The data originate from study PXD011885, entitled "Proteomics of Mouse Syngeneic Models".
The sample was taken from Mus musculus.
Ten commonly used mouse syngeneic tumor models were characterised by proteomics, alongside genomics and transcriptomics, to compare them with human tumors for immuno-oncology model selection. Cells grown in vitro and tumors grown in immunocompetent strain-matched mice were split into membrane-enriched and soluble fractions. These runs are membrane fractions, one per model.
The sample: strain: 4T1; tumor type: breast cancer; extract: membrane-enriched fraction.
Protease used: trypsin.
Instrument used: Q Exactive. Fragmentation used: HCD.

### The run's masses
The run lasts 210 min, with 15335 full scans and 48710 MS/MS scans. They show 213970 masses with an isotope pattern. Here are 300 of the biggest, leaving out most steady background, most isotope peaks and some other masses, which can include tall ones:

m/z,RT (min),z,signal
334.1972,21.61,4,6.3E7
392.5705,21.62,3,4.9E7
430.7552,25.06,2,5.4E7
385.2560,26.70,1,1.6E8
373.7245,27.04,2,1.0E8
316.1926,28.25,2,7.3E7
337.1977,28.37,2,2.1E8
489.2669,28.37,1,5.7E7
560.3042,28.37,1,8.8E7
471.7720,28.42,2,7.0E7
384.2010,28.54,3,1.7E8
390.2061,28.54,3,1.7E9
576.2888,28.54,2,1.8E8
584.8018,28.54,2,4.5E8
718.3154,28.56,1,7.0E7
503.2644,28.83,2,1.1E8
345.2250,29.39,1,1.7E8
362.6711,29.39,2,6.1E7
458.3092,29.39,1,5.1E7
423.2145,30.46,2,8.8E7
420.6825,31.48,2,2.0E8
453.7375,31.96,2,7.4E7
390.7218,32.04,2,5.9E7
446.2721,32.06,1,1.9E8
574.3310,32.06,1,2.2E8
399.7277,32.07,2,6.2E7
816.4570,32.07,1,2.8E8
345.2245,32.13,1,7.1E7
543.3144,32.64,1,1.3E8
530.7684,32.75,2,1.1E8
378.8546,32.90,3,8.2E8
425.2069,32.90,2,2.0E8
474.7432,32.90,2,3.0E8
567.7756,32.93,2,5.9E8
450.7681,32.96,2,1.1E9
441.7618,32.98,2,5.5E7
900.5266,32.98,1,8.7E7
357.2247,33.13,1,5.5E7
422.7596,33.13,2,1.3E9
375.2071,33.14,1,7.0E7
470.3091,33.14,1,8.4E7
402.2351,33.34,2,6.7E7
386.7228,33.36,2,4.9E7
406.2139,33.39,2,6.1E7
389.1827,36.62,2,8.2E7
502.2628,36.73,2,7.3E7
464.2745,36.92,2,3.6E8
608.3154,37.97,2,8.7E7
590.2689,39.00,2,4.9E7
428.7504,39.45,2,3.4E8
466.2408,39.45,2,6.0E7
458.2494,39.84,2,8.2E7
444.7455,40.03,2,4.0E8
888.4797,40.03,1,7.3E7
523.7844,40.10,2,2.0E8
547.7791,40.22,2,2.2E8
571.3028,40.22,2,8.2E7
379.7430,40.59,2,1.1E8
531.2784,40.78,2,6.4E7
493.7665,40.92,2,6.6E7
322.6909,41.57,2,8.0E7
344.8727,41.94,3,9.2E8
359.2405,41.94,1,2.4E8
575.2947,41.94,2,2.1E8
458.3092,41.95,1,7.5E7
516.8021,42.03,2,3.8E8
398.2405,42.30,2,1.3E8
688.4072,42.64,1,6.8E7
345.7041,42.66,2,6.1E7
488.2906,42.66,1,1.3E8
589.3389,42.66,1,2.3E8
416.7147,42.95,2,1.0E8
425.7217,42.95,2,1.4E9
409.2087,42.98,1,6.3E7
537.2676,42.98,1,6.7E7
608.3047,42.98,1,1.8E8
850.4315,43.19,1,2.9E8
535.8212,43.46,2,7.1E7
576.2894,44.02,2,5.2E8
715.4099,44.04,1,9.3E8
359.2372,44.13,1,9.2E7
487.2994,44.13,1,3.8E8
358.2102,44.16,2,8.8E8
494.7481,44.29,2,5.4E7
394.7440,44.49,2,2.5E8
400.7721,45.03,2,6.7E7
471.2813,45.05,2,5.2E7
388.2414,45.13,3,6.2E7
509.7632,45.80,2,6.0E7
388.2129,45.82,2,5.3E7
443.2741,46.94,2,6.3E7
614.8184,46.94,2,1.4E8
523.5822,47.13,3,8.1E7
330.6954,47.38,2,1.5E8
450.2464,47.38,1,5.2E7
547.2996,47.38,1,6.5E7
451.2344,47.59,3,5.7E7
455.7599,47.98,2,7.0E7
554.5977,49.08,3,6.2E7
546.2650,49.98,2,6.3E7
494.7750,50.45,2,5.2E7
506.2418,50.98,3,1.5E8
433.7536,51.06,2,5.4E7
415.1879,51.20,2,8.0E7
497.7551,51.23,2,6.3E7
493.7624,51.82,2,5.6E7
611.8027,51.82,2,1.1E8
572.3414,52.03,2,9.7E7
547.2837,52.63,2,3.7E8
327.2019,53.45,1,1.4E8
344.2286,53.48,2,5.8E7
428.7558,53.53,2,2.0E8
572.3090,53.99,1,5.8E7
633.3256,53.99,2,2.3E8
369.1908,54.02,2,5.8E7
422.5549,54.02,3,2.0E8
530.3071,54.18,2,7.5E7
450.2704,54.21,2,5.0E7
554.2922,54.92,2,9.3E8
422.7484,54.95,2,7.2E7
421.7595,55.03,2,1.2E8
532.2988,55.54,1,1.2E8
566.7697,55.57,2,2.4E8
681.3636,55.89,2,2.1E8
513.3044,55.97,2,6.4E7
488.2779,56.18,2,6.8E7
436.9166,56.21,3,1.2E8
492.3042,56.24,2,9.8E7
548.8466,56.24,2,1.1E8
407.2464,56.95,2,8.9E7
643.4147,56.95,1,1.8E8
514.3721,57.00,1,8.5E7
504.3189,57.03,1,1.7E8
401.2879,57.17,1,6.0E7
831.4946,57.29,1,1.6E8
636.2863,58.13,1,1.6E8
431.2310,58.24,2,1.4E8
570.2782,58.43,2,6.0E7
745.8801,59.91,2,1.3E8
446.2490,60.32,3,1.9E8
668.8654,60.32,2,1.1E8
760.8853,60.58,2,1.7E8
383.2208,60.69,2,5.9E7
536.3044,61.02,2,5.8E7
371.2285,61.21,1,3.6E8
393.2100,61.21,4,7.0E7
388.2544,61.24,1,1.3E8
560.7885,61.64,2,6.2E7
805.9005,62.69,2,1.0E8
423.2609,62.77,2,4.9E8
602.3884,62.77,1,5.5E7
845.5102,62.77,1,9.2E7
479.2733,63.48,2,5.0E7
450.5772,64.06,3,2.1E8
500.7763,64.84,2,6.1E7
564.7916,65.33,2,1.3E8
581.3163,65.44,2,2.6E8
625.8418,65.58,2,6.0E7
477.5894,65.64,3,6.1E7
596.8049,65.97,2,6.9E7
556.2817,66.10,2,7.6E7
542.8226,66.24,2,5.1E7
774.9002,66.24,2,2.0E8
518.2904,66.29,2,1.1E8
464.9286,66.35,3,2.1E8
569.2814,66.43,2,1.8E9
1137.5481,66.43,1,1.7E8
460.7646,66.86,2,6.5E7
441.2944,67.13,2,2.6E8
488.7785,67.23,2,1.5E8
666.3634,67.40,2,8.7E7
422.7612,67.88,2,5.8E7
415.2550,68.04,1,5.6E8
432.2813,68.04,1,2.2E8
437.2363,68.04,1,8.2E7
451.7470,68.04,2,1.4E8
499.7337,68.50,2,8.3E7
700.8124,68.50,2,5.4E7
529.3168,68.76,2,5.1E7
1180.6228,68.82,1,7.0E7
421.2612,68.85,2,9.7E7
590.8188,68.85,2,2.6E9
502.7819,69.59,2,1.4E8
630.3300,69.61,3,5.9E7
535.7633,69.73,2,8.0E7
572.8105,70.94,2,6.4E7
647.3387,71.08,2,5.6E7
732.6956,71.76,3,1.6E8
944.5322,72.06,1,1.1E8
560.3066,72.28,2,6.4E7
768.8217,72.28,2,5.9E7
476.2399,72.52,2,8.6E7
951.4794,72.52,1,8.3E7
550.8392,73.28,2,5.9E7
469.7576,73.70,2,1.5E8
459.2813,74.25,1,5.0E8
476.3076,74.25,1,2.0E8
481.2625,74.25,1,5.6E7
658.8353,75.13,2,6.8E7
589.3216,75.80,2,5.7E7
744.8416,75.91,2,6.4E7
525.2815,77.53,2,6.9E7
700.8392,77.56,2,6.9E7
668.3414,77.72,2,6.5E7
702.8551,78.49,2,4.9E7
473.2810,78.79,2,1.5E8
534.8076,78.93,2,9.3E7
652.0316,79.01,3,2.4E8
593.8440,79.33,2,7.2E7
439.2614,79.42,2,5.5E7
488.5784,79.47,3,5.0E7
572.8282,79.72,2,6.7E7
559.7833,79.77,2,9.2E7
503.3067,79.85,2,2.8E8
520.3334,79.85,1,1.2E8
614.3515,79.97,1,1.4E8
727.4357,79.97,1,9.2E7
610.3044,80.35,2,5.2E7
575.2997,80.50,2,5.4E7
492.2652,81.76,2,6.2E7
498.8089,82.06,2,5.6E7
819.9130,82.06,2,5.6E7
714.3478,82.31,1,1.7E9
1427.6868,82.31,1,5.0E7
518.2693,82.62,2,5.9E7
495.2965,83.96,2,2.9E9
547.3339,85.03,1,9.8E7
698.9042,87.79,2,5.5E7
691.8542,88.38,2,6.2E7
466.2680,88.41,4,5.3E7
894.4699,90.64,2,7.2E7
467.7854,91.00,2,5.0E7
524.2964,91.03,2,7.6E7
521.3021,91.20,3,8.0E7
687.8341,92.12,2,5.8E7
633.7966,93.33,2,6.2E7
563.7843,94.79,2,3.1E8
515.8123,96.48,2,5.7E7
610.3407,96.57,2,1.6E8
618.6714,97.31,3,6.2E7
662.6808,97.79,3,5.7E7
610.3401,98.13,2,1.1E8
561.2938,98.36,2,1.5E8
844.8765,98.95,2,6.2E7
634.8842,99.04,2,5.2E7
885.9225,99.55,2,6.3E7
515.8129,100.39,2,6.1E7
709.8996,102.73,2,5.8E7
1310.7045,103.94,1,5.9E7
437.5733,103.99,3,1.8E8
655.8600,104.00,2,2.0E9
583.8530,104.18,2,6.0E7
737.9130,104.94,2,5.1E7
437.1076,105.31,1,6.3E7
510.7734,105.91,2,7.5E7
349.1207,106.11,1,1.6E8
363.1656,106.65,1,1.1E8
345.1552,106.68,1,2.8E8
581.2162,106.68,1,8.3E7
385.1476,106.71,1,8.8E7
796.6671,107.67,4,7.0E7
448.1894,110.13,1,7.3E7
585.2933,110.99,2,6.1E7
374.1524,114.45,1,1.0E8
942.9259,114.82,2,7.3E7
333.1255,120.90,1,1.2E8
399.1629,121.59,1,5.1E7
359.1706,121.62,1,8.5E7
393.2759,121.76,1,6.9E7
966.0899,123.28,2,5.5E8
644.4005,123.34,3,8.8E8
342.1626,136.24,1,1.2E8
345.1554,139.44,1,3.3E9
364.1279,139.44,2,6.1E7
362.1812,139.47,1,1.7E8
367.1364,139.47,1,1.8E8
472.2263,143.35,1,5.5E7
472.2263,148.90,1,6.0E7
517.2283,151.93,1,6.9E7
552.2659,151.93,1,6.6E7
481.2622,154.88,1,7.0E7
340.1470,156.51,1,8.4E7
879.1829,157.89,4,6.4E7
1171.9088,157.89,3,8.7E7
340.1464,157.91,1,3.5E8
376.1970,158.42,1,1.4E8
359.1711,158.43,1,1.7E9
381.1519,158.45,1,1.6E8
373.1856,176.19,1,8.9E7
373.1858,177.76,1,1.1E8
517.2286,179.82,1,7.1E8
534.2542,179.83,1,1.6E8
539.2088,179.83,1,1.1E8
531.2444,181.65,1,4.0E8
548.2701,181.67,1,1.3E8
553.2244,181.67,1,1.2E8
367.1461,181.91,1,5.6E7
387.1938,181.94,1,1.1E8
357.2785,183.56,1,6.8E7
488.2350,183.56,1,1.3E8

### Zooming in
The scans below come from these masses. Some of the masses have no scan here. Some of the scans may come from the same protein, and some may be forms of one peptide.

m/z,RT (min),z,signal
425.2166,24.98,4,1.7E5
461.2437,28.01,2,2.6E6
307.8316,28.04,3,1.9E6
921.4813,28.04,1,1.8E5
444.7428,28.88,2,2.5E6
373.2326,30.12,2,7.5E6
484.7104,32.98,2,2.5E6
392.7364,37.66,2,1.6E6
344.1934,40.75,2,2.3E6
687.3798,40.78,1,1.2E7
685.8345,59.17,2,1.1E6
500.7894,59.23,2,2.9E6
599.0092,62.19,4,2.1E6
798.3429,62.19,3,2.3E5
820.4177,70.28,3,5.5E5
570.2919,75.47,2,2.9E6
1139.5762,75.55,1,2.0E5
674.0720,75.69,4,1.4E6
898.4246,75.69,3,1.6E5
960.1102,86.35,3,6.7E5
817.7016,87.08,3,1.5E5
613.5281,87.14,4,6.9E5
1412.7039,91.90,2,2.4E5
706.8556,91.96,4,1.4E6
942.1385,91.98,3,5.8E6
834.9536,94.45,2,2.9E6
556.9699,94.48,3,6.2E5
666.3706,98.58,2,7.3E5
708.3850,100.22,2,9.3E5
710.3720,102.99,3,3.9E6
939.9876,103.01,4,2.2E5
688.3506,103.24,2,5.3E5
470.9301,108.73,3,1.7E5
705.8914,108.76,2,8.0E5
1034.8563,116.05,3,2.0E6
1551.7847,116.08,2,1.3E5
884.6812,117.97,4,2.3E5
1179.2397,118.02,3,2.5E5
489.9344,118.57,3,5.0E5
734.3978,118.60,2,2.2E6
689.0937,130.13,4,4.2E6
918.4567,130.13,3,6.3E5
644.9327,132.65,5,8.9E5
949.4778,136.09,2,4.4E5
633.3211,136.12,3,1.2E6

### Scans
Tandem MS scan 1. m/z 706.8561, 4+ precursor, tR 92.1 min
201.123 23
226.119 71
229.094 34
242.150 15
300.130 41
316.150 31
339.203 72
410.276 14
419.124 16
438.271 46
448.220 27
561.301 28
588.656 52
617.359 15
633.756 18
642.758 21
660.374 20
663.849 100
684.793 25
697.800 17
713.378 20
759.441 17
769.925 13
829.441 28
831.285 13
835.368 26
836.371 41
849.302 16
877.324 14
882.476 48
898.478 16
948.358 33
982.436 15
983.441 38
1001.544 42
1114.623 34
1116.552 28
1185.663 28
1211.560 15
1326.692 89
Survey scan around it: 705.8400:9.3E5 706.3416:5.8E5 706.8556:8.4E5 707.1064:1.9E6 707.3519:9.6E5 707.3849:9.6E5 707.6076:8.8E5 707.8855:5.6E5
Peak assignments: 617.36 y5, 829.44 y7, 1116.55 y10, 1326.69 y12, 663.85 y12++, 713.38 y13++, 769.93 y14++, 882.48 y16++, 588.66 y16+++, 201.12 b2, 877.32 b7, 948.36 b8, 339.20 internal-IPQ, 419.12 internal-EEC[+57.0215], 438.27 internal-PQLV
Peptide: VTEEC[+57.0215]EEAIPQLVPIGETPDKENVK [90%]
Further peaks fit a co-eluting peptide: NNALNQVVLWDK [z=2] - 229.09 b2, 300.13 b3, 448.22 y3, 561.30 y4, 660.37 y5, 759.44 y6, 1001.54 y8, 1114.62 y9, 1185.66 y10

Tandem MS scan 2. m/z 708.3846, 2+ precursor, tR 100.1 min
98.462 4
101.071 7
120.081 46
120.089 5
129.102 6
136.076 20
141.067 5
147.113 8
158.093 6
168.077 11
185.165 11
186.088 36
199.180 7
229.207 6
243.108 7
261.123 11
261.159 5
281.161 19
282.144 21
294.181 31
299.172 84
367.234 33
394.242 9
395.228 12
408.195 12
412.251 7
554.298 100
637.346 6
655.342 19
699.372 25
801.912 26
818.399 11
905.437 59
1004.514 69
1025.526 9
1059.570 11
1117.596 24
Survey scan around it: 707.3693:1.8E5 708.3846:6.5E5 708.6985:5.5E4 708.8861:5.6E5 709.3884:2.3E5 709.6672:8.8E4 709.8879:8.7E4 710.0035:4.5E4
Peak assignments: 147.11 y1, 294.18 y2, 554.30 y4, 655.34 y5, 818.40 y6, 905.44 y7, 1004.51 y8, 1117.60 y9, 186.09 b2, 299.17 b3, 412.25 b4, 129.10 y1-H2O, 637.35 y5-H2O, 168.08 b2-H2O, 281.16 b3-H2O, 282.14 b3-NH3, 394.24 b4-H2O, 395.23 b4-NH3, 101.07 a1, 158.09 a2, 699.37 p-H2O++, 261.12 internal-PY, 408.20 internal-PYF, 120.08 F immonium, 136.08 Y immonium
Peptide: QGLIVSYTPYFK [99%]

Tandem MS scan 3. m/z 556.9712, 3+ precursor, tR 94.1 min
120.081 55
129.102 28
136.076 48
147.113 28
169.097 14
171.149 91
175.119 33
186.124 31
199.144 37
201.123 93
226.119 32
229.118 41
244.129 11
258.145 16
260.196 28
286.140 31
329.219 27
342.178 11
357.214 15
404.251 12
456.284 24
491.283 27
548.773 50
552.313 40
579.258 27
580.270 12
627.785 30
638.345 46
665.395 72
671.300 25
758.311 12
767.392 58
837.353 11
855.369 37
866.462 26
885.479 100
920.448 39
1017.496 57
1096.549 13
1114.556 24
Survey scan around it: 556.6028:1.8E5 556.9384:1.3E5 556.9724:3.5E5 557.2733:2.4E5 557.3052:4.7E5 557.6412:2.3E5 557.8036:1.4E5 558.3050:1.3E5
Peak assignments: 147.11 y1, 260.20 y2, 920.45 y8, 1017.50 y9, 1114.56 y10, 199.14 b2, 129.10 y1-H2O, 357.21 y3-H2O, 1096.55 y10-H2O, 548.77 y10-H2O++, 171.15 a2, 226.12 internal-VSG-H2O, 244.13 internal-VSG, 258.15 internal-SGL
Peptide: VVVSGLPPSGSWQDLK [90%]

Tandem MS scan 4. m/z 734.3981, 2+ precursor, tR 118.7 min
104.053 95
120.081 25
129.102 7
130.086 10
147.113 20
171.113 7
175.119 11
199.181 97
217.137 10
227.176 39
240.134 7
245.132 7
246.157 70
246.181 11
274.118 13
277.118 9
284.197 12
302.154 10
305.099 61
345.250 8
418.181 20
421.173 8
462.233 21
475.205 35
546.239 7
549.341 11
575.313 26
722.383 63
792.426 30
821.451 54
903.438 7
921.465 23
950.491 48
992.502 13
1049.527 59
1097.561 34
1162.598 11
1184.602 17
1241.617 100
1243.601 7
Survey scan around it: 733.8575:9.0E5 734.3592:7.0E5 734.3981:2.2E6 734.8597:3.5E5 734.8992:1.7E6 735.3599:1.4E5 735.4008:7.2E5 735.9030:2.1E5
Peak assignments: 175.12 y1, 246.16 y2, 462.23 y4, 575.31 y5, 722.38 y6, 821.45 y7, 950.49 y8, 1097.56 y9, 1184.60 y10, 1241.62 y11, 227.18 b2, 284.20 b3, 199.18 a2, 171.11 internal-LG, 277.12 internal-FE, 421.17 internal-GSFE, 120.08 F immonium
Peptide: LLGSFEVFITDAR [99%]

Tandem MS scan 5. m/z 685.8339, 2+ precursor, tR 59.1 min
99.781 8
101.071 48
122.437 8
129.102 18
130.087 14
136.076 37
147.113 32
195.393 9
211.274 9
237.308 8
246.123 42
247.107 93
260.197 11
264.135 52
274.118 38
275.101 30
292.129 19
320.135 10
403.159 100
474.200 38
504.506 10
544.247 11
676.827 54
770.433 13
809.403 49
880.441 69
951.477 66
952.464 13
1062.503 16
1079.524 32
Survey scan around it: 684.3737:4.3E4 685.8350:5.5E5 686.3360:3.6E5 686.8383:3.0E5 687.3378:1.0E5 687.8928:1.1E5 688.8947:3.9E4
Peak assignments: 147.11 y1, 260.20 y2, 809.40 y6, 880.44 y7, 951.48 y8, 292.13 b2, 129.10 y1-H2O, 130.09 y1-NH3, 1062.50 y9-NH3, 274.12 b2-H2O, 275.10 b2-NH3, 403.16 b3-NH3, 474.20 b4-NH3, 544.25 b5-H2O, 101.07 a1, 264.14 a2, 676.83 p-H2O++, 136.08 Y immonium
Peptide: QYQAAYEQELK [99%]

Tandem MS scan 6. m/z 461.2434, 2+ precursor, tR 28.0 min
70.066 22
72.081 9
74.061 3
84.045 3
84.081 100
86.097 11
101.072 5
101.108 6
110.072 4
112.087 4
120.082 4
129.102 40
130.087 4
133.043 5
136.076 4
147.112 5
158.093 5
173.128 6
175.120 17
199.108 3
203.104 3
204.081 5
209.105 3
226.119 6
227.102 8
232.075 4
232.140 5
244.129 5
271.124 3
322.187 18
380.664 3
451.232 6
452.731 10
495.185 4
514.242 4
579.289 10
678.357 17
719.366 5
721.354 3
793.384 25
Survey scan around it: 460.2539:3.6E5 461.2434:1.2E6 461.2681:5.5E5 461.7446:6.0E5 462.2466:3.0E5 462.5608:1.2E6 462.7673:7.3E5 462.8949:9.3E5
Peak assignments: 175.12 y1, 322.19 y2, 451.23 y3, 579.29 y4, 678.36 y5, 793.38 y6, 244.13 b2, 158.09 y1-NH3, 226.12 b2-H2O, 227.10 b2-NH3, 101.11 a1, 452.73 p-NH3++, 72.08 V immonium, 84.05 E-H2O immonium, 84.08 K-NH3 immonium, 101.07 Q immonium, 112.09 R-NH3 immonium, 120.08 F immonium
Peptide: KDVQEFR [99%]

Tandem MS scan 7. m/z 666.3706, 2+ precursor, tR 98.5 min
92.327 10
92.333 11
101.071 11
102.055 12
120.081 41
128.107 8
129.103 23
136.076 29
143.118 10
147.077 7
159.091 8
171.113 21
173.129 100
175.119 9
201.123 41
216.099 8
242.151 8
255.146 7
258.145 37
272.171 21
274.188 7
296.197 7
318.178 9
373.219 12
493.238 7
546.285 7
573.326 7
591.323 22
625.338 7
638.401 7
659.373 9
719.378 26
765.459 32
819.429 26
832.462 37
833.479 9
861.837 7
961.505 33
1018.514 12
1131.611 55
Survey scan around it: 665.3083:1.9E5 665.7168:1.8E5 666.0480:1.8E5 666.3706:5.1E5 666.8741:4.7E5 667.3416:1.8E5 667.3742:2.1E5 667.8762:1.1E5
Peak assignments: 175.12 y1, 272.17 y2, 373.22 y3, 591.32 y5, 719.38 y6, 832.46 y7, 961.51 y8, 1131.61 y10, 201.12 b2, 258.15 b3, 255.15 y2-NH3, 173.13 a2, 143.12 internal-IG-CO, 171.11 internal-IG, 242.15 internal-LQ, 101.07 Q immonium, 102.06 E immonium, 120.08 F immonium
Peptide: SIGLELQFATPR [99%]

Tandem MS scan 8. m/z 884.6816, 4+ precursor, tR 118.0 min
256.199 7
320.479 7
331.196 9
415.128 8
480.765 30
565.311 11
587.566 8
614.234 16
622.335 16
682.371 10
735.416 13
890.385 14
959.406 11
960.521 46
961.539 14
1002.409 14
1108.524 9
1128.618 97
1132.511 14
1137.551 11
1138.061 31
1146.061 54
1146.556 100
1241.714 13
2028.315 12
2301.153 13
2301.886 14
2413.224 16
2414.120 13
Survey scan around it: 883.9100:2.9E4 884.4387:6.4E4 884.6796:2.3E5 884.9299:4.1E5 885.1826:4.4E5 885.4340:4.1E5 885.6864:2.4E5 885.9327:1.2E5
Peak assignments: 331.20 y3, 565.31 y5, 622.34 y6, 735.42 y7, 960.52 y9, 480.77 y9++, 1128.62 y11, 1241.71 y12, 1146.06 y21++, 1132.51 b10, 1137.55 y21-NH3++, 1002.41 b9-NH3, 614.23 internal-PNGGC[+57.0215]Q, 1146.56 y21++ isotope
Peptide: GVNWC[+57.0215]ETTALLPNGGC[+57.0215]QYLC[+57.0215]LPAPQIGPHSPK [90%]

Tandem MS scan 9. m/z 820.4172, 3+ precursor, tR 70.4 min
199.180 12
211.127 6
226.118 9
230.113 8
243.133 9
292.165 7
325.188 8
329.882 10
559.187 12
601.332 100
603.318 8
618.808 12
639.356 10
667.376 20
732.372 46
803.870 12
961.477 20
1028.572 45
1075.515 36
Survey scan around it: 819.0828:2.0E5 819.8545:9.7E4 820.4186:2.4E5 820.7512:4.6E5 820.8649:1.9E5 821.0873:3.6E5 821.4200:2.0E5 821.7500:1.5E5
Peak assignments: 601.33 y5, 732.37 y6, 961.48 y8, 1075.52 y9, 667.38 b7, 292.17 y5-H2O++, 325.19 b3-H2O, 226.12 internal-PQ, 230.11 internal-TQ
Peptide: VDKGPAVGIYNGNVNTQMPQTQK [60%]

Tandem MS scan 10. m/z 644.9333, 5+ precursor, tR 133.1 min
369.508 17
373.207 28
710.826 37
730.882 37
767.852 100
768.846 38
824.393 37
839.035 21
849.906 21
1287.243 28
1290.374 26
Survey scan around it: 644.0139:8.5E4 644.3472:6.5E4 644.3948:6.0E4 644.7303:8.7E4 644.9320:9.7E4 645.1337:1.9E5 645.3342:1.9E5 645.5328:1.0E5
Peak assignments: 373.21 y3, 730.88 y13++, 710.83 b13++, 767.85 b14++, 824.39 b15++
Peptide: IGHTGMETEHIVDNILAVSEMLSEKLPEK [60%]

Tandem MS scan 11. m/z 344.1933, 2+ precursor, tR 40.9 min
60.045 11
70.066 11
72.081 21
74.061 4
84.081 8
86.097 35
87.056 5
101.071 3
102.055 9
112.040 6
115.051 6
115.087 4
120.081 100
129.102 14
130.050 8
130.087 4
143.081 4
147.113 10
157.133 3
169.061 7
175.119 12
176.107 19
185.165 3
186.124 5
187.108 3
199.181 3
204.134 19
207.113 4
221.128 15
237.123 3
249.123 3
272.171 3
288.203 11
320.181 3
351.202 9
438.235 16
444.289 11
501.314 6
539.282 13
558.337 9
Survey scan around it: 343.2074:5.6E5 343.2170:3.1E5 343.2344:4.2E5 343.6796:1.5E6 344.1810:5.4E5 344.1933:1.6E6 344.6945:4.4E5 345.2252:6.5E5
Peak assignments: 175.12 y1, 288.20 y2, 444.29 y4, 501.31 y5, 558.34 y6, 130.05 b1, 169.06 b2-H2O, 102.06 a1, 60.05 S immonium, 72.08 V immonium, 86.10 L/I immonium
Peptide: [+42.0106]-SGGGVIR [99%]

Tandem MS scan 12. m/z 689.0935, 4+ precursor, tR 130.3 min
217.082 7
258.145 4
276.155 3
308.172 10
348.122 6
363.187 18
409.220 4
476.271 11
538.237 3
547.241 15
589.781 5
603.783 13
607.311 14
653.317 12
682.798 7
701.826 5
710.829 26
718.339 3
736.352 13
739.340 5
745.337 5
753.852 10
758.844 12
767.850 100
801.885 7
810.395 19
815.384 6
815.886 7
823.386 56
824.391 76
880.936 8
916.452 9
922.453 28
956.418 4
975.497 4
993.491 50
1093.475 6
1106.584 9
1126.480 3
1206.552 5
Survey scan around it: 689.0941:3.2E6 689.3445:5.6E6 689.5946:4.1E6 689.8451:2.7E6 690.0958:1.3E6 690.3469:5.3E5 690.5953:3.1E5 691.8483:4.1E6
Peak assignments: 276.16 y2, 363.19 y3, 476.27 y4, 607.31 y5, 736.35 y6, 823.39 y7, 922.45 y8, 993.49 y9, 1106.58 y10, 308.17 b3, 409.22 b4, 956.42 b9, 1093.48 b10, 547.24 b10++, 1206.55 b11, 603.78 b11++, 653.32 b12++, 710.83 b13++, 767.85 b14++, 824.39 b15++, 880.94 b16++, 916.45 b17++, 258.15 y2-H2O, 718.34 y6-H2O, 538.24 b10-H2O++, 701.83 b13-H2O++, 758.84 b14-H2O++, 815.38 b15-H2O++, 815.89 b15-NH3++, 217.08 internal-SE, 348.12 internal-SEM
Peptide: IGHTGMETEHIVDNILAVSEMLSEK [99%]

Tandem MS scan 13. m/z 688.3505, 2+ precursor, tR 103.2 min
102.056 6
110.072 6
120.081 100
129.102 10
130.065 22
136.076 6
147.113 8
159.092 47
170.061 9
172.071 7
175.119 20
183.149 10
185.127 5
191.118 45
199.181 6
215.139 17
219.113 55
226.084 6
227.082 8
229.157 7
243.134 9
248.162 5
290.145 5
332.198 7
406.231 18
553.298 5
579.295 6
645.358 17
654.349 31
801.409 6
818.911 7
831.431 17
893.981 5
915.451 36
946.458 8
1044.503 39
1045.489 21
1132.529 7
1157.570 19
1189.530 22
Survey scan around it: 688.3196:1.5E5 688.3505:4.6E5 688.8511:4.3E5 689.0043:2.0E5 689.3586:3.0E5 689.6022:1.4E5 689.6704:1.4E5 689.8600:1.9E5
Peak assignments: 147.11 y1, 248.16 y2, 406.23 y4, 553.30 y5, 654.35 y6, 801.41 y7, 915.45 y8, 1044.50 y9, 1157.57 y10, 579.30 y10++, 219.11 b2, 332.20 b3, 129.10 y1-H2O, 191.12 a2, 185.13 internal-AL, 215.14 internal-LE-CO, 243.13 internal-LE, 102.06 E immonium, 120.08 F immonium
Peptide: FALENFTFSATK [99%]

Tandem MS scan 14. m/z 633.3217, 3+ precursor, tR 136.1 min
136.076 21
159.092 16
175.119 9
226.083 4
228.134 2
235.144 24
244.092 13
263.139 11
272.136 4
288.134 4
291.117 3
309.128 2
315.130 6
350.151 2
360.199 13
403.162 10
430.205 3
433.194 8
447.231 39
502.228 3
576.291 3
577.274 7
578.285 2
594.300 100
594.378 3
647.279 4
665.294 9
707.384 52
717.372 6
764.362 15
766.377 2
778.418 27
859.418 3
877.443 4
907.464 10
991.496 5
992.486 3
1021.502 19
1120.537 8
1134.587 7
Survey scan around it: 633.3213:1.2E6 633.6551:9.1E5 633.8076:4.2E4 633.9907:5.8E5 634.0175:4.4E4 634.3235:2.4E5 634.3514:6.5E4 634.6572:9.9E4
Peak assignments: 175.12 y1, 360.20 y3, 447.23 y4, 594.30 y5, 707.38 y6, 778.42 y7, 907.46 y8, 1021.50 y9, 1134.59 y10, 263.14 b2, 665.29 b5, 764.36 b6, 877.44 b7, 991.50 b8, 1120.54 b9, 272.14 y2-NH3, 430.21 y4-NH3, 576.29 y5-H2O, 577.27 y5-NH3, 647.28 b5-H2O, 235.14 a2, 226.08 internal-NE-H2O, 228.13 internal-IN, 244.09 internal-NE, 288.13 internal-WT, 315.13 internal-NEA, 350.15 internal-YW, 403.16 internal-WTD, 502.23 internal-WTDV, 136.08 Y immonium, 159.09 W immonium
Peptide: VYWTDVINEAIFSANR [99%]

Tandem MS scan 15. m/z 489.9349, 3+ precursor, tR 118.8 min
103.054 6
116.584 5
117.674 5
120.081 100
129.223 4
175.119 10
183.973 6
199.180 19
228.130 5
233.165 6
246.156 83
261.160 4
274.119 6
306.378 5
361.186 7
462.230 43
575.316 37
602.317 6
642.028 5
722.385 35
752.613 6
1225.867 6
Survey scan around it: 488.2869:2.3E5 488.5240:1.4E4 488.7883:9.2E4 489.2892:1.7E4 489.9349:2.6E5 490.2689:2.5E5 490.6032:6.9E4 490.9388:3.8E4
The same neutral mass as scan 4, in a different charge state and at about the same time. Recurring here: scan 4's y1, y2, y4, y5 and y6.
Peak assignments: 175.12 y1, 246.16 y2, 361.19 y3, 462.23 y4, 575.32 y5, 722.39 y6, 199.18 a2, 233.17 internal-FI-CO, 261.16 internal-FI, 120.08 F immonium
Peptide: LLGSFEVFITDAR [99%]

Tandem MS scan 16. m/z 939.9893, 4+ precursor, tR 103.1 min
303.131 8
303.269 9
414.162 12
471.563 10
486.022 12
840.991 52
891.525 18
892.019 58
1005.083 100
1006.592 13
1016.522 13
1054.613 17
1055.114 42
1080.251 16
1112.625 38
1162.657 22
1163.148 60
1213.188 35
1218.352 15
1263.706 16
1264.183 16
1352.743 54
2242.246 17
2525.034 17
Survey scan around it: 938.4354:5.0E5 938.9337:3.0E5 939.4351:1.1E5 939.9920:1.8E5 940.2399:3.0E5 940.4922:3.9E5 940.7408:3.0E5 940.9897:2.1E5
Peak assignments: 840.99 y14++, 891.53 y15++, 1005.08 y17++, 1054.61 y18++, 1162.66 y20++, 1213.19 y21++, 1263.71 y22++, 1080.25 y30+++, 303.13 b4, 414.16 b5-H2O, 1055.11 y18++ isotope, 1163.15 y20++ isotope
Peptide: GSASESPSASVAEATTTDVQVTPTALLQLDREQIRK [90%]

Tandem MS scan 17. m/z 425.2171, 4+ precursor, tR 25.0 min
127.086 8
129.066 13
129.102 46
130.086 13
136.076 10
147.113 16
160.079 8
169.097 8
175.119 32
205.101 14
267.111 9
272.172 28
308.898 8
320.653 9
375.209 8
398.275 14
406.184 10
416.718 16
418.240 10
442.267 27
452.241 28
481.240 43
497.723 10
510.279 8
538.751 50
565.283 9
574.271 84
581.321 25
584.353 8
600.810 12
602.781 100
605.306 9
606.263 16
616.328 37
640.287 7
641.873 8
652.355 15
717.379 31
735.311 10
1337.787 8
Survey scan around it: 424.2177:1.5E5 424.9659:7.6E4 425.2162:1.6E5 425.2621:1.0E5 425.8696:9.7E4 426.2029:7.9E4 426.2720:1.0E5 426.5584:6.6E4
Peak assignments: none made
Peptide: none found

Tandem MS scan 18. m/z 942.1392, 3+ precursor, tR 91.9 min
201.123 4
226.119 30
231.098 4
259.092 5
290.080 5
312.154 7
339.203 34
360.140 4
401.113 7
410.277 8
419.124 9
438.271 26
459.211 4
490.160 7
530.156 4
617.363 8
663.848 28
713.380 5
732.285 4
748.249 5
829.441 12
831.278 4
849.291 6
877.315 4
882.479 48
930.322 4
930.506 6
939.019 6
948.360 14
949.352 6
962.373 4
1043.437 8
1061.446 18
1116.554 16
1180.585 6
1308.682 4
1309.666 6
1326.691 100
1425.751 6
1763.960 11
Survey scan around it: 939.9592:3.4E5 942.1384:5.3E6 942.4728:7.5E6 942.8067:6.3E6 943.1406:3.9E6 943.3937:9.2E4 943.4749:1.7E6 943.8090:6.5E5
The same neutral mass as scan 1, at another charge and at about the same time. The peaks in common include that scan's b8, y5, y7, y10, y12, y12++, y13++ and y16++.
Peak assignments: 617.36 y5, 829.44 y7, 1116.55 y10, 1326.69 y12, 663.85 y12++, 1425.75 y13, 713.38 y13++, 1763.96 y16, 882.48 y16++, 939.02 y17++, 201.12 b2, 459.21 b4, 877.32 b7, 948.36 b8, 1061.45 b9, 1308.68 y12-H2O, 1309.67 y12-NH3, 312.15 b3-H2O, 1043.44 b9-H2O, 226.12 internal-PQ, 231.10 internal-TE, 259.09 internal-EE, 290.08 internal-EC[+57.0215], 339.20 internal-IPQ, 360.14 internal-TEE, 401.11 internal-EEC[+57.0215]-H2O, 419.12 internal-EEC[+57.0215], 438.27 internal-PQLV, 490.16 internal-C[+57.0215]EEA
Peptide: VTEEC[+57.0215]EEAIPQLVPIGETPDKENVK [90%]

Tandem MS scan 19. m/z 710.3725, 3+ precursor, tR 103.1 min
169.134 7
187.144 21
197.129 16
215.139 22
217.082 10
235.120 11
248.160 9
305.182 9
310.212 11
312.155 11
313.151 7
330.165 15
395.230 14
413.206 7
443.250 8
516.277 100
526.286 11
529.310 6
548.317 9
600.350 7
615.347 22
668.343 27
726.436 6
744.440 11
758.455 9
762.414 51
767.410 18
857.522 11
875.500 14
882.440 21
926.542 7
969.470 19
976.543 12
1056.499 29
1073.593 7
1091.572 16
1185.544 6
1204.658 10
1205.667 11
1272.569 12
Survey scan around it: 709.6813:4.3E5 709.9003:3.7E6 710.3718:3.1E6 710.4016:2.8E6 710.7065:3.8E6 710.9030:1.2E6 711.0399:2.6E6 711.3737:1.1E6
Peak assignments: 248.16 y2, 395.23 y3, 668.34 y5, 767.41 y6, 882.44 y7, 969.47 y8, 1056.50 y9, 1185.54 y10, 1272.57 y11, 197.13 b2, 310.21 b3, 744.44 b7, 857.52 b8, 1073.59 b10, 926.54 b9-H2O, 169.13 a2, 312.16 internal-LSE-H2O, 330.17 internal-LSE, 548.32 internal-PHSIL
Peptide: VPLPHSILSESSDVC[+57.0215]LFTK [99%]
Further peaks fit a co-eluting peptide: LTLDTIFVPNTGK [z=2] - 215.14 b2, 305.18 y3, 443.25 b4, 516.28 y5, 615.35 y6, 762.41 y7, 875.50 y8, 976.54 y9, 1091.57 y10, 1204.66 y11

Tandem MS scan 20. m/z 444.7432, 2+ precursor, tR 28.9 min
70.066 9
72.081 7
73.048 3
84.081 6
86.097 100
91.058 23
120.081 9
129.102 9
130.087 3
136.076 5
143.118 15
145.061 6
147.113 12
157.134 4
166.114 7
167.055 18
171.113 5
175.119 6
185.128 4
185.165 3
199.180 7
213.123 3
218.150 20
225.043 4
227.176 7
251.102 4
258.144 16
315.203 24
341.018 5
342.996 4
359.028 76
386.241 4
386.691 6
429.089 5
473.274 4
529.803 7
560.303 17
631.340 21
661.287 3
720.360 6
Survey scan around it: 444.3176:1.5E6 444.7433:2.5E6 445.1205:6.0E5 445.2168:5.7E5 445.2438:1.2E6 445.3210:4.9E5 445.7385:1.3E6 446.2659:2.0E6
Peak assignments: 147.11 y1, 218.15 y2, 315.20 y3, 386.24 y4, 473.27 y5, 560.30 y6, 631.34 y7, 145.06 b2, 258.14 b3, 129.10 y1-H2O, 130.09 y1-NH3, 143.12 internal-GL-CO, 157.13 internal-LA-CO, 171.11 internal-GL, 185.13 internal-LA, 70.07 P immonium, 84.08 K-NH3 immonium, 86.10 L/I immonium
Peptide: SGLASSAPAK [99%]

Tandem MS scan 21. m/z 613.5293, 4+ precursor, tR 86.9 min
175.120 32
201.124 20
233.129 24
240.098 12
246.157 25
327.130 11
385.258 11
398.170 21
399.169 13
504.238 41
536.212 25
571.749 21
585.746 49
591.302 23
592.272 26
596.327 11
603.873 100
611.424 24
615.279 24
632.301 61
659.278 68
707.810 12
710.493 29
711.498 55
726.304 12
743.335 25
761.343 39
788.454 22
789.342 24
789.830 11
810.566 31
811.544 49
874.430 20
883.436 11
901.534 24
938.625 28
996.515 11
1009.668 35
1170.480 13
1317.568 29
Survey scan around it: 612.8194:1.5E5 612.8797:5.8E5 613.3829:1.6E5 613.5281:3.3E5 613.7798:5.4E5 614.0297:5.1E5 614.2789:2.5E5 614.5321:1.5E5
Peak assignments: 175.12 y1, 246.16 y2, 504.24 y4, 632.30 y5, 761.34 y6, 874.43 y7, 536.21 b8++, 1170.48 b9, 585.75 b9++, 659.28 b10++, 707.81 b11++, 789.34 b12++, 615.28 y5-NH3, 743.34 y6-H2O
Peptide: ITDC[+57.0215]FHC[+57.0215]HVFPYLEQEEAR [99%]

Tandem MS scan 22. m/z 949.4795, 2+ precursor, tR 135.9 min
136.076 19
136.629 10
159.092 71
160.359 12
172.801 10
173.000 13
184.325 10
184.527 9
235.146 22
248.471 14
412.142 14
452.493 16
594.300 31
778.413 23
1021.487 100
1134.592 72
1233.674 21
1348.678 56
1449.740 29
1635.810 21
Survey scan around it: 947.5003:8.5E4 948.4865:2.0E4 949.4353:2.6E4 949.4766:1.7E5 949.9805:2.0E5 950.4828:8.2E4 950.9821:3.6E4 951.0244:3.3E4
The same neutral mass as scan 14, in a different charge state and at about the same time. Recurring here: scan 14's y5, y7, y9 and y10.
Peak assignments: 594.30 y5, 778.41 y7, 1021.49 y9, 1134.59 y10, 1233.67 y11, 1348.68 y12, 1449.74 y13, 1635.81 y14, 235.15 a2, 136.08 Y immonium, 159.09 W immonium
Peptide: VYWTDVINEAIFSANR [99%]

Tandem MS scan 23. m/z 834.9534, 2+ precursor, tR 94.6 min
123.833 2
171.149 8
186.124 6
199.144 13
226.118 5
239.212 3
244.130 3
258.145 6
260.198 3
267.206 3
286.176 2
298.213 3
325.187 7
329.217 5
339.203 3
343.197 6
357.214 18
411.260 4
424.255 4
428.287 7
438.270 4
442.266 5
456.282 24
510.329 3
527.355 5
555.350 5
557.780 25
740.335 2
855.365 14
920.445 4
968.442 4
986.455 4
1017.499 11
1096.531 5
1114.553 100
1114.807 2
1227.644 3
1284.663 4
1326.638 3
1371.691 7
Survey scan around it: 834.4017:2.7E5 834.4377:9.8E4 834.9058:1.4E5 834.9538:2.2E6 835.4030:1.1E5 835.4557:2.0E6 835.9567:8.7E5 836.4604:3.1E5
The same neutral mass as scan 3, in a different charge state and at about the same time. The peaks in common include scan 3's b2, y2, y8, y9 and y10.
Peak assignments: 260.20 y2, 920.45 y8, 1017.50 y9, 1114.55 y10, 557.78 y10++, 1227.64 y11, 1284.66 y12, 1371.69 y13, 199.14 b2, 298.21 b3, 442.27 b5, 555.35 b6, 357.21 y3-H2O, 424.26 b5-H2O, 171.15 a2, 527.36 a6, 226.12 internal-VSG-H2O, 244.13 internal-VSG, 258.15 internal-SGL, 286.18 internal-VVS, 343.20 internal-VVSG
Peptide: VVVSGLPPSGSWQDLK [99%]

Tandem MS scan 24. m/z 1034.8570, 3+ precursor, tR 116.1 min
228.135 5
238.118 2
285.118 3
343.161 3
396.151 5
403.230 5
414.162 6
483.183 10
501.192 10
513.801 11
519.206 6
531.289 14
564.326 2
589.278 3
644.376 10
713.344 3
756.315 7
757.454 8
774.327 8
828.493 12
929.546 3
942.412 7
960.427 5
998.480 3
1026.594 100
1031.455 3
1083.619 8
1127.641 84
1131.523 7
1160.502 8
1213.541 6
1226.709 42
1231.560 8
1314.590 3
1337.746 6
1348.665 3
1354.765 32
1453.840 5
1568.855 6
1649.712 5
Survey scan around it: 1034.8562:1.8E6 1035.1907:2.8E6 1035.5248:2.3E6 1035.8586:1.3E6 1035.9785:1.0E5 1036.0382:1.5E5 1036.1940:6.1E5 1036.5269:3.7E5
Peak assignments: 403.23 y3, 531.29 y4, 644.38 y5, 757.45 y6, 828.49 y7, 929.55 y8, 1026.59 y9, 513.80 y9++, 1127.64 y10, 564.33 y10++, 1226.71 y11, 1354.77 y12, 1453.84 y13, 1568.86 y14, 519.21 b6, 774.33 b9, 960.43 b11, 1031.46 b12, 1160.50 b13, 1649.71 b18, 1337.75 y12-NH3, 285.12 b4-H2O, 414.16 b5-H2O, 501.19 b6-H2O, 756.32 b9-H2O, 942.41 b11-H2O, 1213.54 b14-H2O, 1314.59 b15-H2O, 228.14 internal-VQ, 343.16 internal-DVQ
Peptide: GSASESPSASVAEATTTDVQVTPTALLQLDR [99%]

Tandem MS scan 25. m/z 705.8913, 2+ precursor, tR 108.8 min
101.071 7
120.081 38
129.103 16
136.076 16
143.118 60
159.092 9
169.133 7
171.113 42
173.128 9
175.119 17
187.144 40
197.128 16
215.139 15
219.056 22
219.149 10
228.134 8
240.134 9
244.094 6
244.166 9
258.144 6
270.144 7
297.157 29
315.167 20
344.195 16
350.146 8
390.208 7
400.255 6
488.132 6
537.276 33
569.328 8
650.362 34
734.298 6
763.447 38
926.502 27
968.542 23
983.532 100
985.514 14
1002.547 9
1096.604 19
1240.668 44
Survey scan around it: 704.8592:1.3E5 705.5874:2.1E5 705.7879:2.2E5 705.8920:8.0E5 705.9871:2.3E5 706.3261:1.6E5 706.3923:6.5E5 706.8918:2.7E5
Peak assignments: 175.12 y1, 390.21 y3, 537.28 y4, 650.36 y5, 763.45 y6, 926.50 y7, 983.53 y8, 1096.60 y9, 1240.67 y11, 171.11 b2, 228.13 b3, 315.17 b4, 297.16 b4-H2O, 143.12 a2, 240.13 internal-GSI-H2O, 258.14 internal-GSI, 120.08 F immonium, 136.08 Y immonium
Peptide: AVGSIGYLLFTNR [99%]

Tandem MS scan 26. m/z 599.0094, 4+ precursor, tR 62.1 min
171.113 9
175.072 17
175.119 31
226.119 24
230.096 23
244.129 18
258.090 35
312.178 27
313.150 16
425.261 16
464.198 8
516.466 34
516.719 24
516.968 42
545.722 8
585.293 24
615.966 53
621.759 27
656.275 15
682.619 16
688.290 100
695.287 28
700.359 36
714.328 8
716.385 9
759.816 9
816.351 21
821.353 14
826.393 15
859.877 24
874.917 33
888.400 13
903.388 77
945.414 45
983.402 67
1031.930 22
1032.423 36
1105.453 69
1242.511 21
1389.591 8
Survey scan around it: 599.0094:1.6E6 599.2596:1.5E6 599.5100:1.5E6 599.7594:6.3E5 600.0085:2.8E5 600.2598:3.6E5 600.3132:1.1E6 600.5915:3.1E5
Peak assignments: 175.12 y1, 312.18 y2, 425.26 y3, 585.29 y4, 888.40 y7, 945.41 y8, 1105.45 y9, 1242.51 y10, 621.76 y10++, 1389.59 y11, 695.29 y11++, 759.82 y12++, 816.35 y13++, 859.88 y14++, 903.39 y15++, 983.40 y16++, 1031.93 y17++, 688.29 y17+++, 244.13 b3, 226.12 b3-H2O, 313.15 b4-H2O, 1032.42 b19-H2O++, 175.07 internal-SS, 230.10 internal-PC[+57.0215]-CO, 258.09 internal-PC[+57.0215]
Peptide: GVSSPC[+57.0215]SSLEFHC[+57.0215]GSSEC[+57.0215]IHR [99%]

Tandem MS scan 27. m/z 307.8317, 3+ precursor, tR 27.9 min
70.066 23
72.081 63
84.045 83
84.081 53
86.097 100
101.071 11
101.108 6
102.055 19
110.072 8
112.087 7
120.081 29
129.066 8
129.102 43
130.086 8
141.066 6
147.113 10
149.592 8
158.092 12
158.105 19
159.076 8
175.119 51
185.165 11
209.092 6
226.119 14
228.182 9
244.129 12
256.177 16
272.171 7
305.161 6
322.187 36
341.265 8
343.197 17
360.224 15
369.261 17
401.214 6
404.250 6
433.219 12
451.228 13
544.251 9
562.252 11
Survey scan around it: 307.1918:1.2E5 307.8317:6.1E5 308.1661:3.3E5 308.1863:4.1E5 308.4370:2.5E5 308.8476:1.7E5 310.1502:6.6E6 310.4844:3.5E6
Same neutral mass as scan 6, in a different charge state and at about the same time. The peaks in common include that scan's b2, y1, y2 and y3.
Peak assignments: 175.12 y1, 322.19 y2, 451.23 y3, 226.12 y3++, 244.13 b2, 343.20 b3, 158.09 y1-NH3, 305.16 y2-NH3, 433.22 y3-H2O, 101.11 a1, 72.08 V immonium, 84.05 E-H2O immonium, 84.08 K-NH3 immonium, 101.07 Q immonium, 102.06 E immonium, 112.09 R-NH3 immonium, 120.08 F immonium
Peptide: KDVQEFR [98%]

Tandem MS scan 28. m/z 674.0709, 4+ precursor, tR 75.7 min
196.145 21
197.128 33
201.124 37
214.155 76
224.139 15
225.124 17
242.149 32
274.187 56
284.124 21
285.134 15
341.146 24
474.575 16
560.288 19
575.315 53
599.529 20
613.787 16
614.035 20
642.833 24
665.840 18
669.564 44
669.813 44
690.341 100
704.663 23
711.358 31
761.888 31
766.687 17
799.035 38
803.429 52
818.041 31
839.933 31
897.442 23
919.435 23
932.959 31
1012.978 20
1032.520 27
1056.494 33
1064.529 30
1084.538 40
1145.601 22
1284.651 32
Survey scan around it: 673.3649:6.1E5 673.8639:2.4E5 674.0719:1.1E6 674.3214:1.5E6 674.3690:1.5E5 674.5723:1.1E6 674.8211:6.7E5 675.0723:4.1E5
Peak assignments: 274.19 y2, 575.32 y5, 690.34 y6, 803.43 y7, 1084.54 y10, 1284.65 y12, 642.83 y12++, 711.36 y13++, 474.58 y13+++, 761.89 y14++, 839.93 y16++, 560.29 y16+++, 897.44 y17++, 932.96 y18++, 1012.98 y19++, 1056.49 y20++, 704.66 y20+++, 766.69 y22+++, 799.04 y23+++, 599.53 y23++++, 818.04 y24+++, 613.79 y24++++, 242.15 b2, 224.14 b2-H2O, 225.12 b2-NH3, 214.16 a2, 669.56 p-H2O++++, 669.81 p-NH3++++, 201.12 internal-VT, 284.12 internal-PGE, 341.15 internal-GPGE, 614.04 y24++++ isotope
Peptide: QIGPGESC[+57.0215]ADGVTHSISGHIDATEVR [99%]

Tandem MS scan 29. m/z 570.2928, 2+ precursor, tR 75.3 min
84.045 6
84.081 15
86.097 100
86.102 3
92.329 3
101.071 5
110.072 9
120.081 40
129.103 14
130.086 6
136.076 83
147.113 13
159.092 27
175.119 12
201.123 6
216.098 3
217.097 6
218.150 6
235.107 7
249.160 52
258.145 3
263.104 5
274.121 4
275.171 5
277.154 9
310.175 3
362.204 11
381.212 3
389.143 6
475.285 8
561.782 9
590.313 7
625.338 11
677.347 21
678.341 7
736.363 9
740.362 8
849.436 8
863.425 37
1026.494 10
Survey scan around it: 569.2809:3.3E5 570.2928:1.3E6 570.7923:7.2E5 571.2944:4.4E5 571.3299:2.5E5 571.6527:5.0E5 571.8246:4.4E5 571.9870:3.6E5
Peak assignments: 147.11 y1, 275.17 y2, 362.20 y3, 475.29 y4, 590.31 y5, 677.35 y6, 863.43 y7, 1026.49 y8, 277.15 b2, 129.10 y1-H2O, 130.09 y1-NH3, 258.15 y2-NH3, 249.16 a2, 561.78 p-NH3++, 201.12 internal-LS, 216.10 internal-SQ, 274.12 internal-WS, 389.14 internal-WSD, 84.05 Q-NH3 immonium, 84.08 K-NH3 immonium, 86.10 L/I immonium, 101.07 Q immonium, 136.08 Y immonium, 159.09 W immonium
Peptide: IYWSDLSQK [99%]

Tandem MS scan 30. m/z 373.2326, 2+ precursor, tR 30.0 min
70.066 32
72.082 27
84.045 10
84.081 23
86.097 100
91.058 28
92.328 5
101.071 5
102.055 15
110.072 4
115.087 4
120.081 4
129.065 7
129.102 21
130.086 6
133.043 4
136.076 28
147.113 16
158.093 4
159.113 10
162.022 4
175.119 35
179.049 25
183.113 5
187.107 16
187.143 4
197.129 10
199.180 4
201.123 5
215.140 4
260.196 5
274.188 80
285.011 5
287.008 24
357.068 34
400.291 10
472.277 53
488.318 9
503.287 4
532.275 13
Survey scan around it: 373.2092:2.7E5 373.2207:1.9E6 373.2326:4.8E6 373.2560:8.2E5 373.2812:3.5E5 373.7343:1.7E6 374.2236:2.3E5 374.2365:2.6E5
Peak assignments: 175.12 y1, 274.19 y2, 488.32 y4, 201.12 b2, 472.28 b5, 158.09 y1-NH3, 183.11 b2-H2O, 187.14 internal-LT-CO, 197.13 internal-LT-H2O, 215.14 internal-LT, 72.08 V immonium, 86.10 L/I immonium
Peptide: TVGLTVR [65%]; else SLGLTVR [20%]
More than one sequence is compatible with the scan.

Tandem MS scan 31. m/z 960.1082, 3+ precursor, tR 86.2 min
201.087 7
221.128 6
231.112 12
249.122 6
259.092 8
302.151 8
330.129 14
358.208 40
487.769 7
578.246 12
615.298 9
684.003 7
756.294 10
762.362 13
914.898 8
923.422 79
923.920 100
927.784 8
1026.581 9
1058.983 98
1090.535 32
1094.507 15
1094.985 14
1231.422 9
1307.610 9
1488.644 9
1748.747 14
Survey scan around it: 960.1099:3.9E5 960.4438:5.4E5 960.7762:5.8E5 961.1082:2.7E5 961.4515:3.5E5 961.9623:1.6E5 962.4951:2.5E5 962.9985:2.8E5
Peak assignments: 358.21 y3, 1090.54 y9, 1748.75 y15, 923.42 y16++, 1058.98 y19++, 1094.51 y20++, 249.12 b2, 578.25 b5, 762.36 b7, 914.90 y16-NH3++, 231.11 b2-H2O, 302.15 b3-H2O, 221.13 a2, 201.09 internal-AE, 259.09 internal-EE, 330.13 internal-AEE, 923.92 y16++ isotope
Peptide: FTAEELAPSSPPESESEPYTFSHPNK [90%]

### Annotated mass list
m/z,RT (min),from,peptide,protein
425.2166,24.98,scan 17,unknown,-
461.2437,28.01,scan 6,KDVQEFR,Rsl1d1
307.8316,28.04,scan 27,KDVQEFR,Rsl1d1
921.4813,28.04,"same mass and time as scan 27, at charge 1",KDVQEFR,Rsl1d1
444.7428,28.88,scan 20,SGLASSAPAK,Rsl1d1
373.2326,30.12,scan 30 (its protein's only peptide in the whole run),TVGLTVR (uncertain),"Or55b4, if the peptide is right (rests on one peptide)"
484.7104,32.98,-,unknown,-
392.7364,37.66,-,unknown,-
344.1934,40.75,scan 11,[+42.0106]-SGGGVIR,Srsf1
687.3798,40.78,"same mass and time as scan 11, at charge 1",[+42.0106]-SGGGVIR,Srsf1
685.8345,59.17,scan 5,QYQAAYEQELK,Anxa3
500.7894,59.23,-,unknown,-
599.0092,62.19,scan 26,GVSSPC[+57.0215]SSLEFHC[+57.0215]GSSEC[+57.0215]IHR,Ldlr
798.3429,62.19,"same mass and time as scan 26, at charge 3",GVSSPC[+57.0215]SSLEFHC[+57.0215]GSSEC[+57.0215]IHR,Ldlr
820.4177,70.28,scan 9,VDKGPAVGIYNGNVNTQMPQTQK (uncertain),"Cdcp1, if the peptide is right"
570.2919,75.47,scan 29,IYWSDLSQK,Ldlr
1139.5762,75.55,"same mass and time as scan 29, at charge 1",IYWSDLSQK,Ldlr
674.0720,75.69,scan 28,QIGPGESC[+57.0215]ADGVTHSISGHIDATEVR,Cdcp1
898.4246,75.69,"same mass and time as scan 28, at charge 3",QIGPGESC[+57.0215]ADGVTHSISGHIDATEVR,Cdcp1
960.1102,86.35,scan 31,FTAEELAPSSPPESESEPYTFSHPNK,Cdcp1
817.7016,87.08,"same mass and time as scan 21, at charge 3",ITDC[+57.0215]FHC[+57.0215]HVFPYLEQEEAR,Tcirg1
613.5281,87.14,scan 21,ITDC[+57.0215]FHC[+57.0215]HVFPYLEQEEAR,Tcirg1
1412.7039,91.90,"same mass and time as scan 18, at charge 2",VTEEC[+57.0215]EEAIPQLVPIGETPDKENVK,Rsl1d1
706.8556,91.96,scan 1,VTEEC[+57.0215]EEAIPQLVPIGETPDKENVK,Rsl1d1
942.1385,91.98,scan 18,VTEEC[+57.0215]EEAIPQLVPIGETPDKENVK,Rsl1d1
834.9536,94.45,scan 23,VVVSGLPPSGSWQDLK,Srsf1
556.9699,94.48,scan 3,VVVSGLPPSGSWQDLK,Srsf1
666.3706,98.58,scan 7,SIGLELQFATPR,Cdcp1
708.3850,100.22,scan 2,QGLIVSYTPYFK,Cdcp1
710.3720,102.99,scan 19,VPLPHSILSESSDVC[+57.0215]LFTK,Rsl1d1
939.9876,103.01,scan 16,GSASESPSASVAEATTTDVQVTPTALLQLDREQIRK,Rsl1d1
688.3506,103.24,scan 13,FALENFTFSATK,Cdca7l
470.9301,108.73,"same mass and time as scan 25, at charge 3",AVGSIGYLLFTNR,Ldlr
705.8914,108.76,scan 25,AVGSIGYLLFTNR,Ldlr
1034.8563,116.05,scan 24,GSASESPSASVAEATTTDVQVTPTALLQLDR,Rsl1d1
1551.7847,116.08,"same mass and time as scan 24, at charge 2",GSASESPSASVAEATTTDVQVTPTALLQLDR,Rsl1d1
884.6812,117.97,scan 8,GVNWC[+57.0215]ETTALLPNGGC[+57.0215]QYLC[+57.0215]LPAPQIGPHSPK,Ldlr
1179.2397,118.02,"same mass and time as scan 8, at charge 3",GVNWC[+57.0215]ETTALLPNGGC[+57.0215]QYLC[+57.0215]LPAPQIGPHSPK,Ldlr
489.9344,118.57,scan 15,LLGSFEVFITDAR,Rsl1d1
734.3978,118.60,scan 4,LLGSFEVFITDAR,Rsl1d1
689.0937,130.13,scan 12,IGHTGMETEHIVDNILAVSEMLSEK,Rsl1d1
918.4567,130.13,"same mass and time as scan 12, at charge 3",IGHTGMETEHIVDNILAVSEMLSEK,Rsl1d1
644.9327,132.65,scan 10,IGHTGMETEHIVDNILAVSEMLSEKLPEK (uncertain),"Rsl1d1, if the peptide is right"
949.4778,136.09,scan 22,VYWTDVINEAIFSANR,Ldlr
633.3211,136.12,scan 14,VYWTDVINEAIFSANR,Ldlr

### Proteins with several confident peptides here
- Scans 1, 4, 6, 12, 15, 16, 18, 19, 20, 24 and 27: 8 peptides of Ribosomal L1 domain-containing protein 1 (Rsl1d1, Q8BVY0). These scans cover residues 3-38, 82-100, 147-159, 215-239, 316-325, 343-367 and 414-420 of its 452 residues. Scan 10 may belong here too.
- Scans 2, 7, 28 and 31: 4 peptides of CUB domain-containing protein 1 (Cdcp1, Q5U462). These scans cover residues 134-145, 148-173, 531-542 and 785-810 of its 833 residues. Scan 9 may belong here too.
- Scans 3, 11 and 23: 2 peptides of Serine/arginine-rich splicing factor 1 (Srsf1, Q6PDM2). These scans cover residues 2-8 and 123-138 of its 248 residues.
- Scans 8, 14, 22, 25, 26 and 29: 5 peptides of Low-density lipoprotein receptor (Ldlr, P35951). These scans cover residues 193-213, 395-407, 442-450, 618-633 and 663-694 of its 862 residues.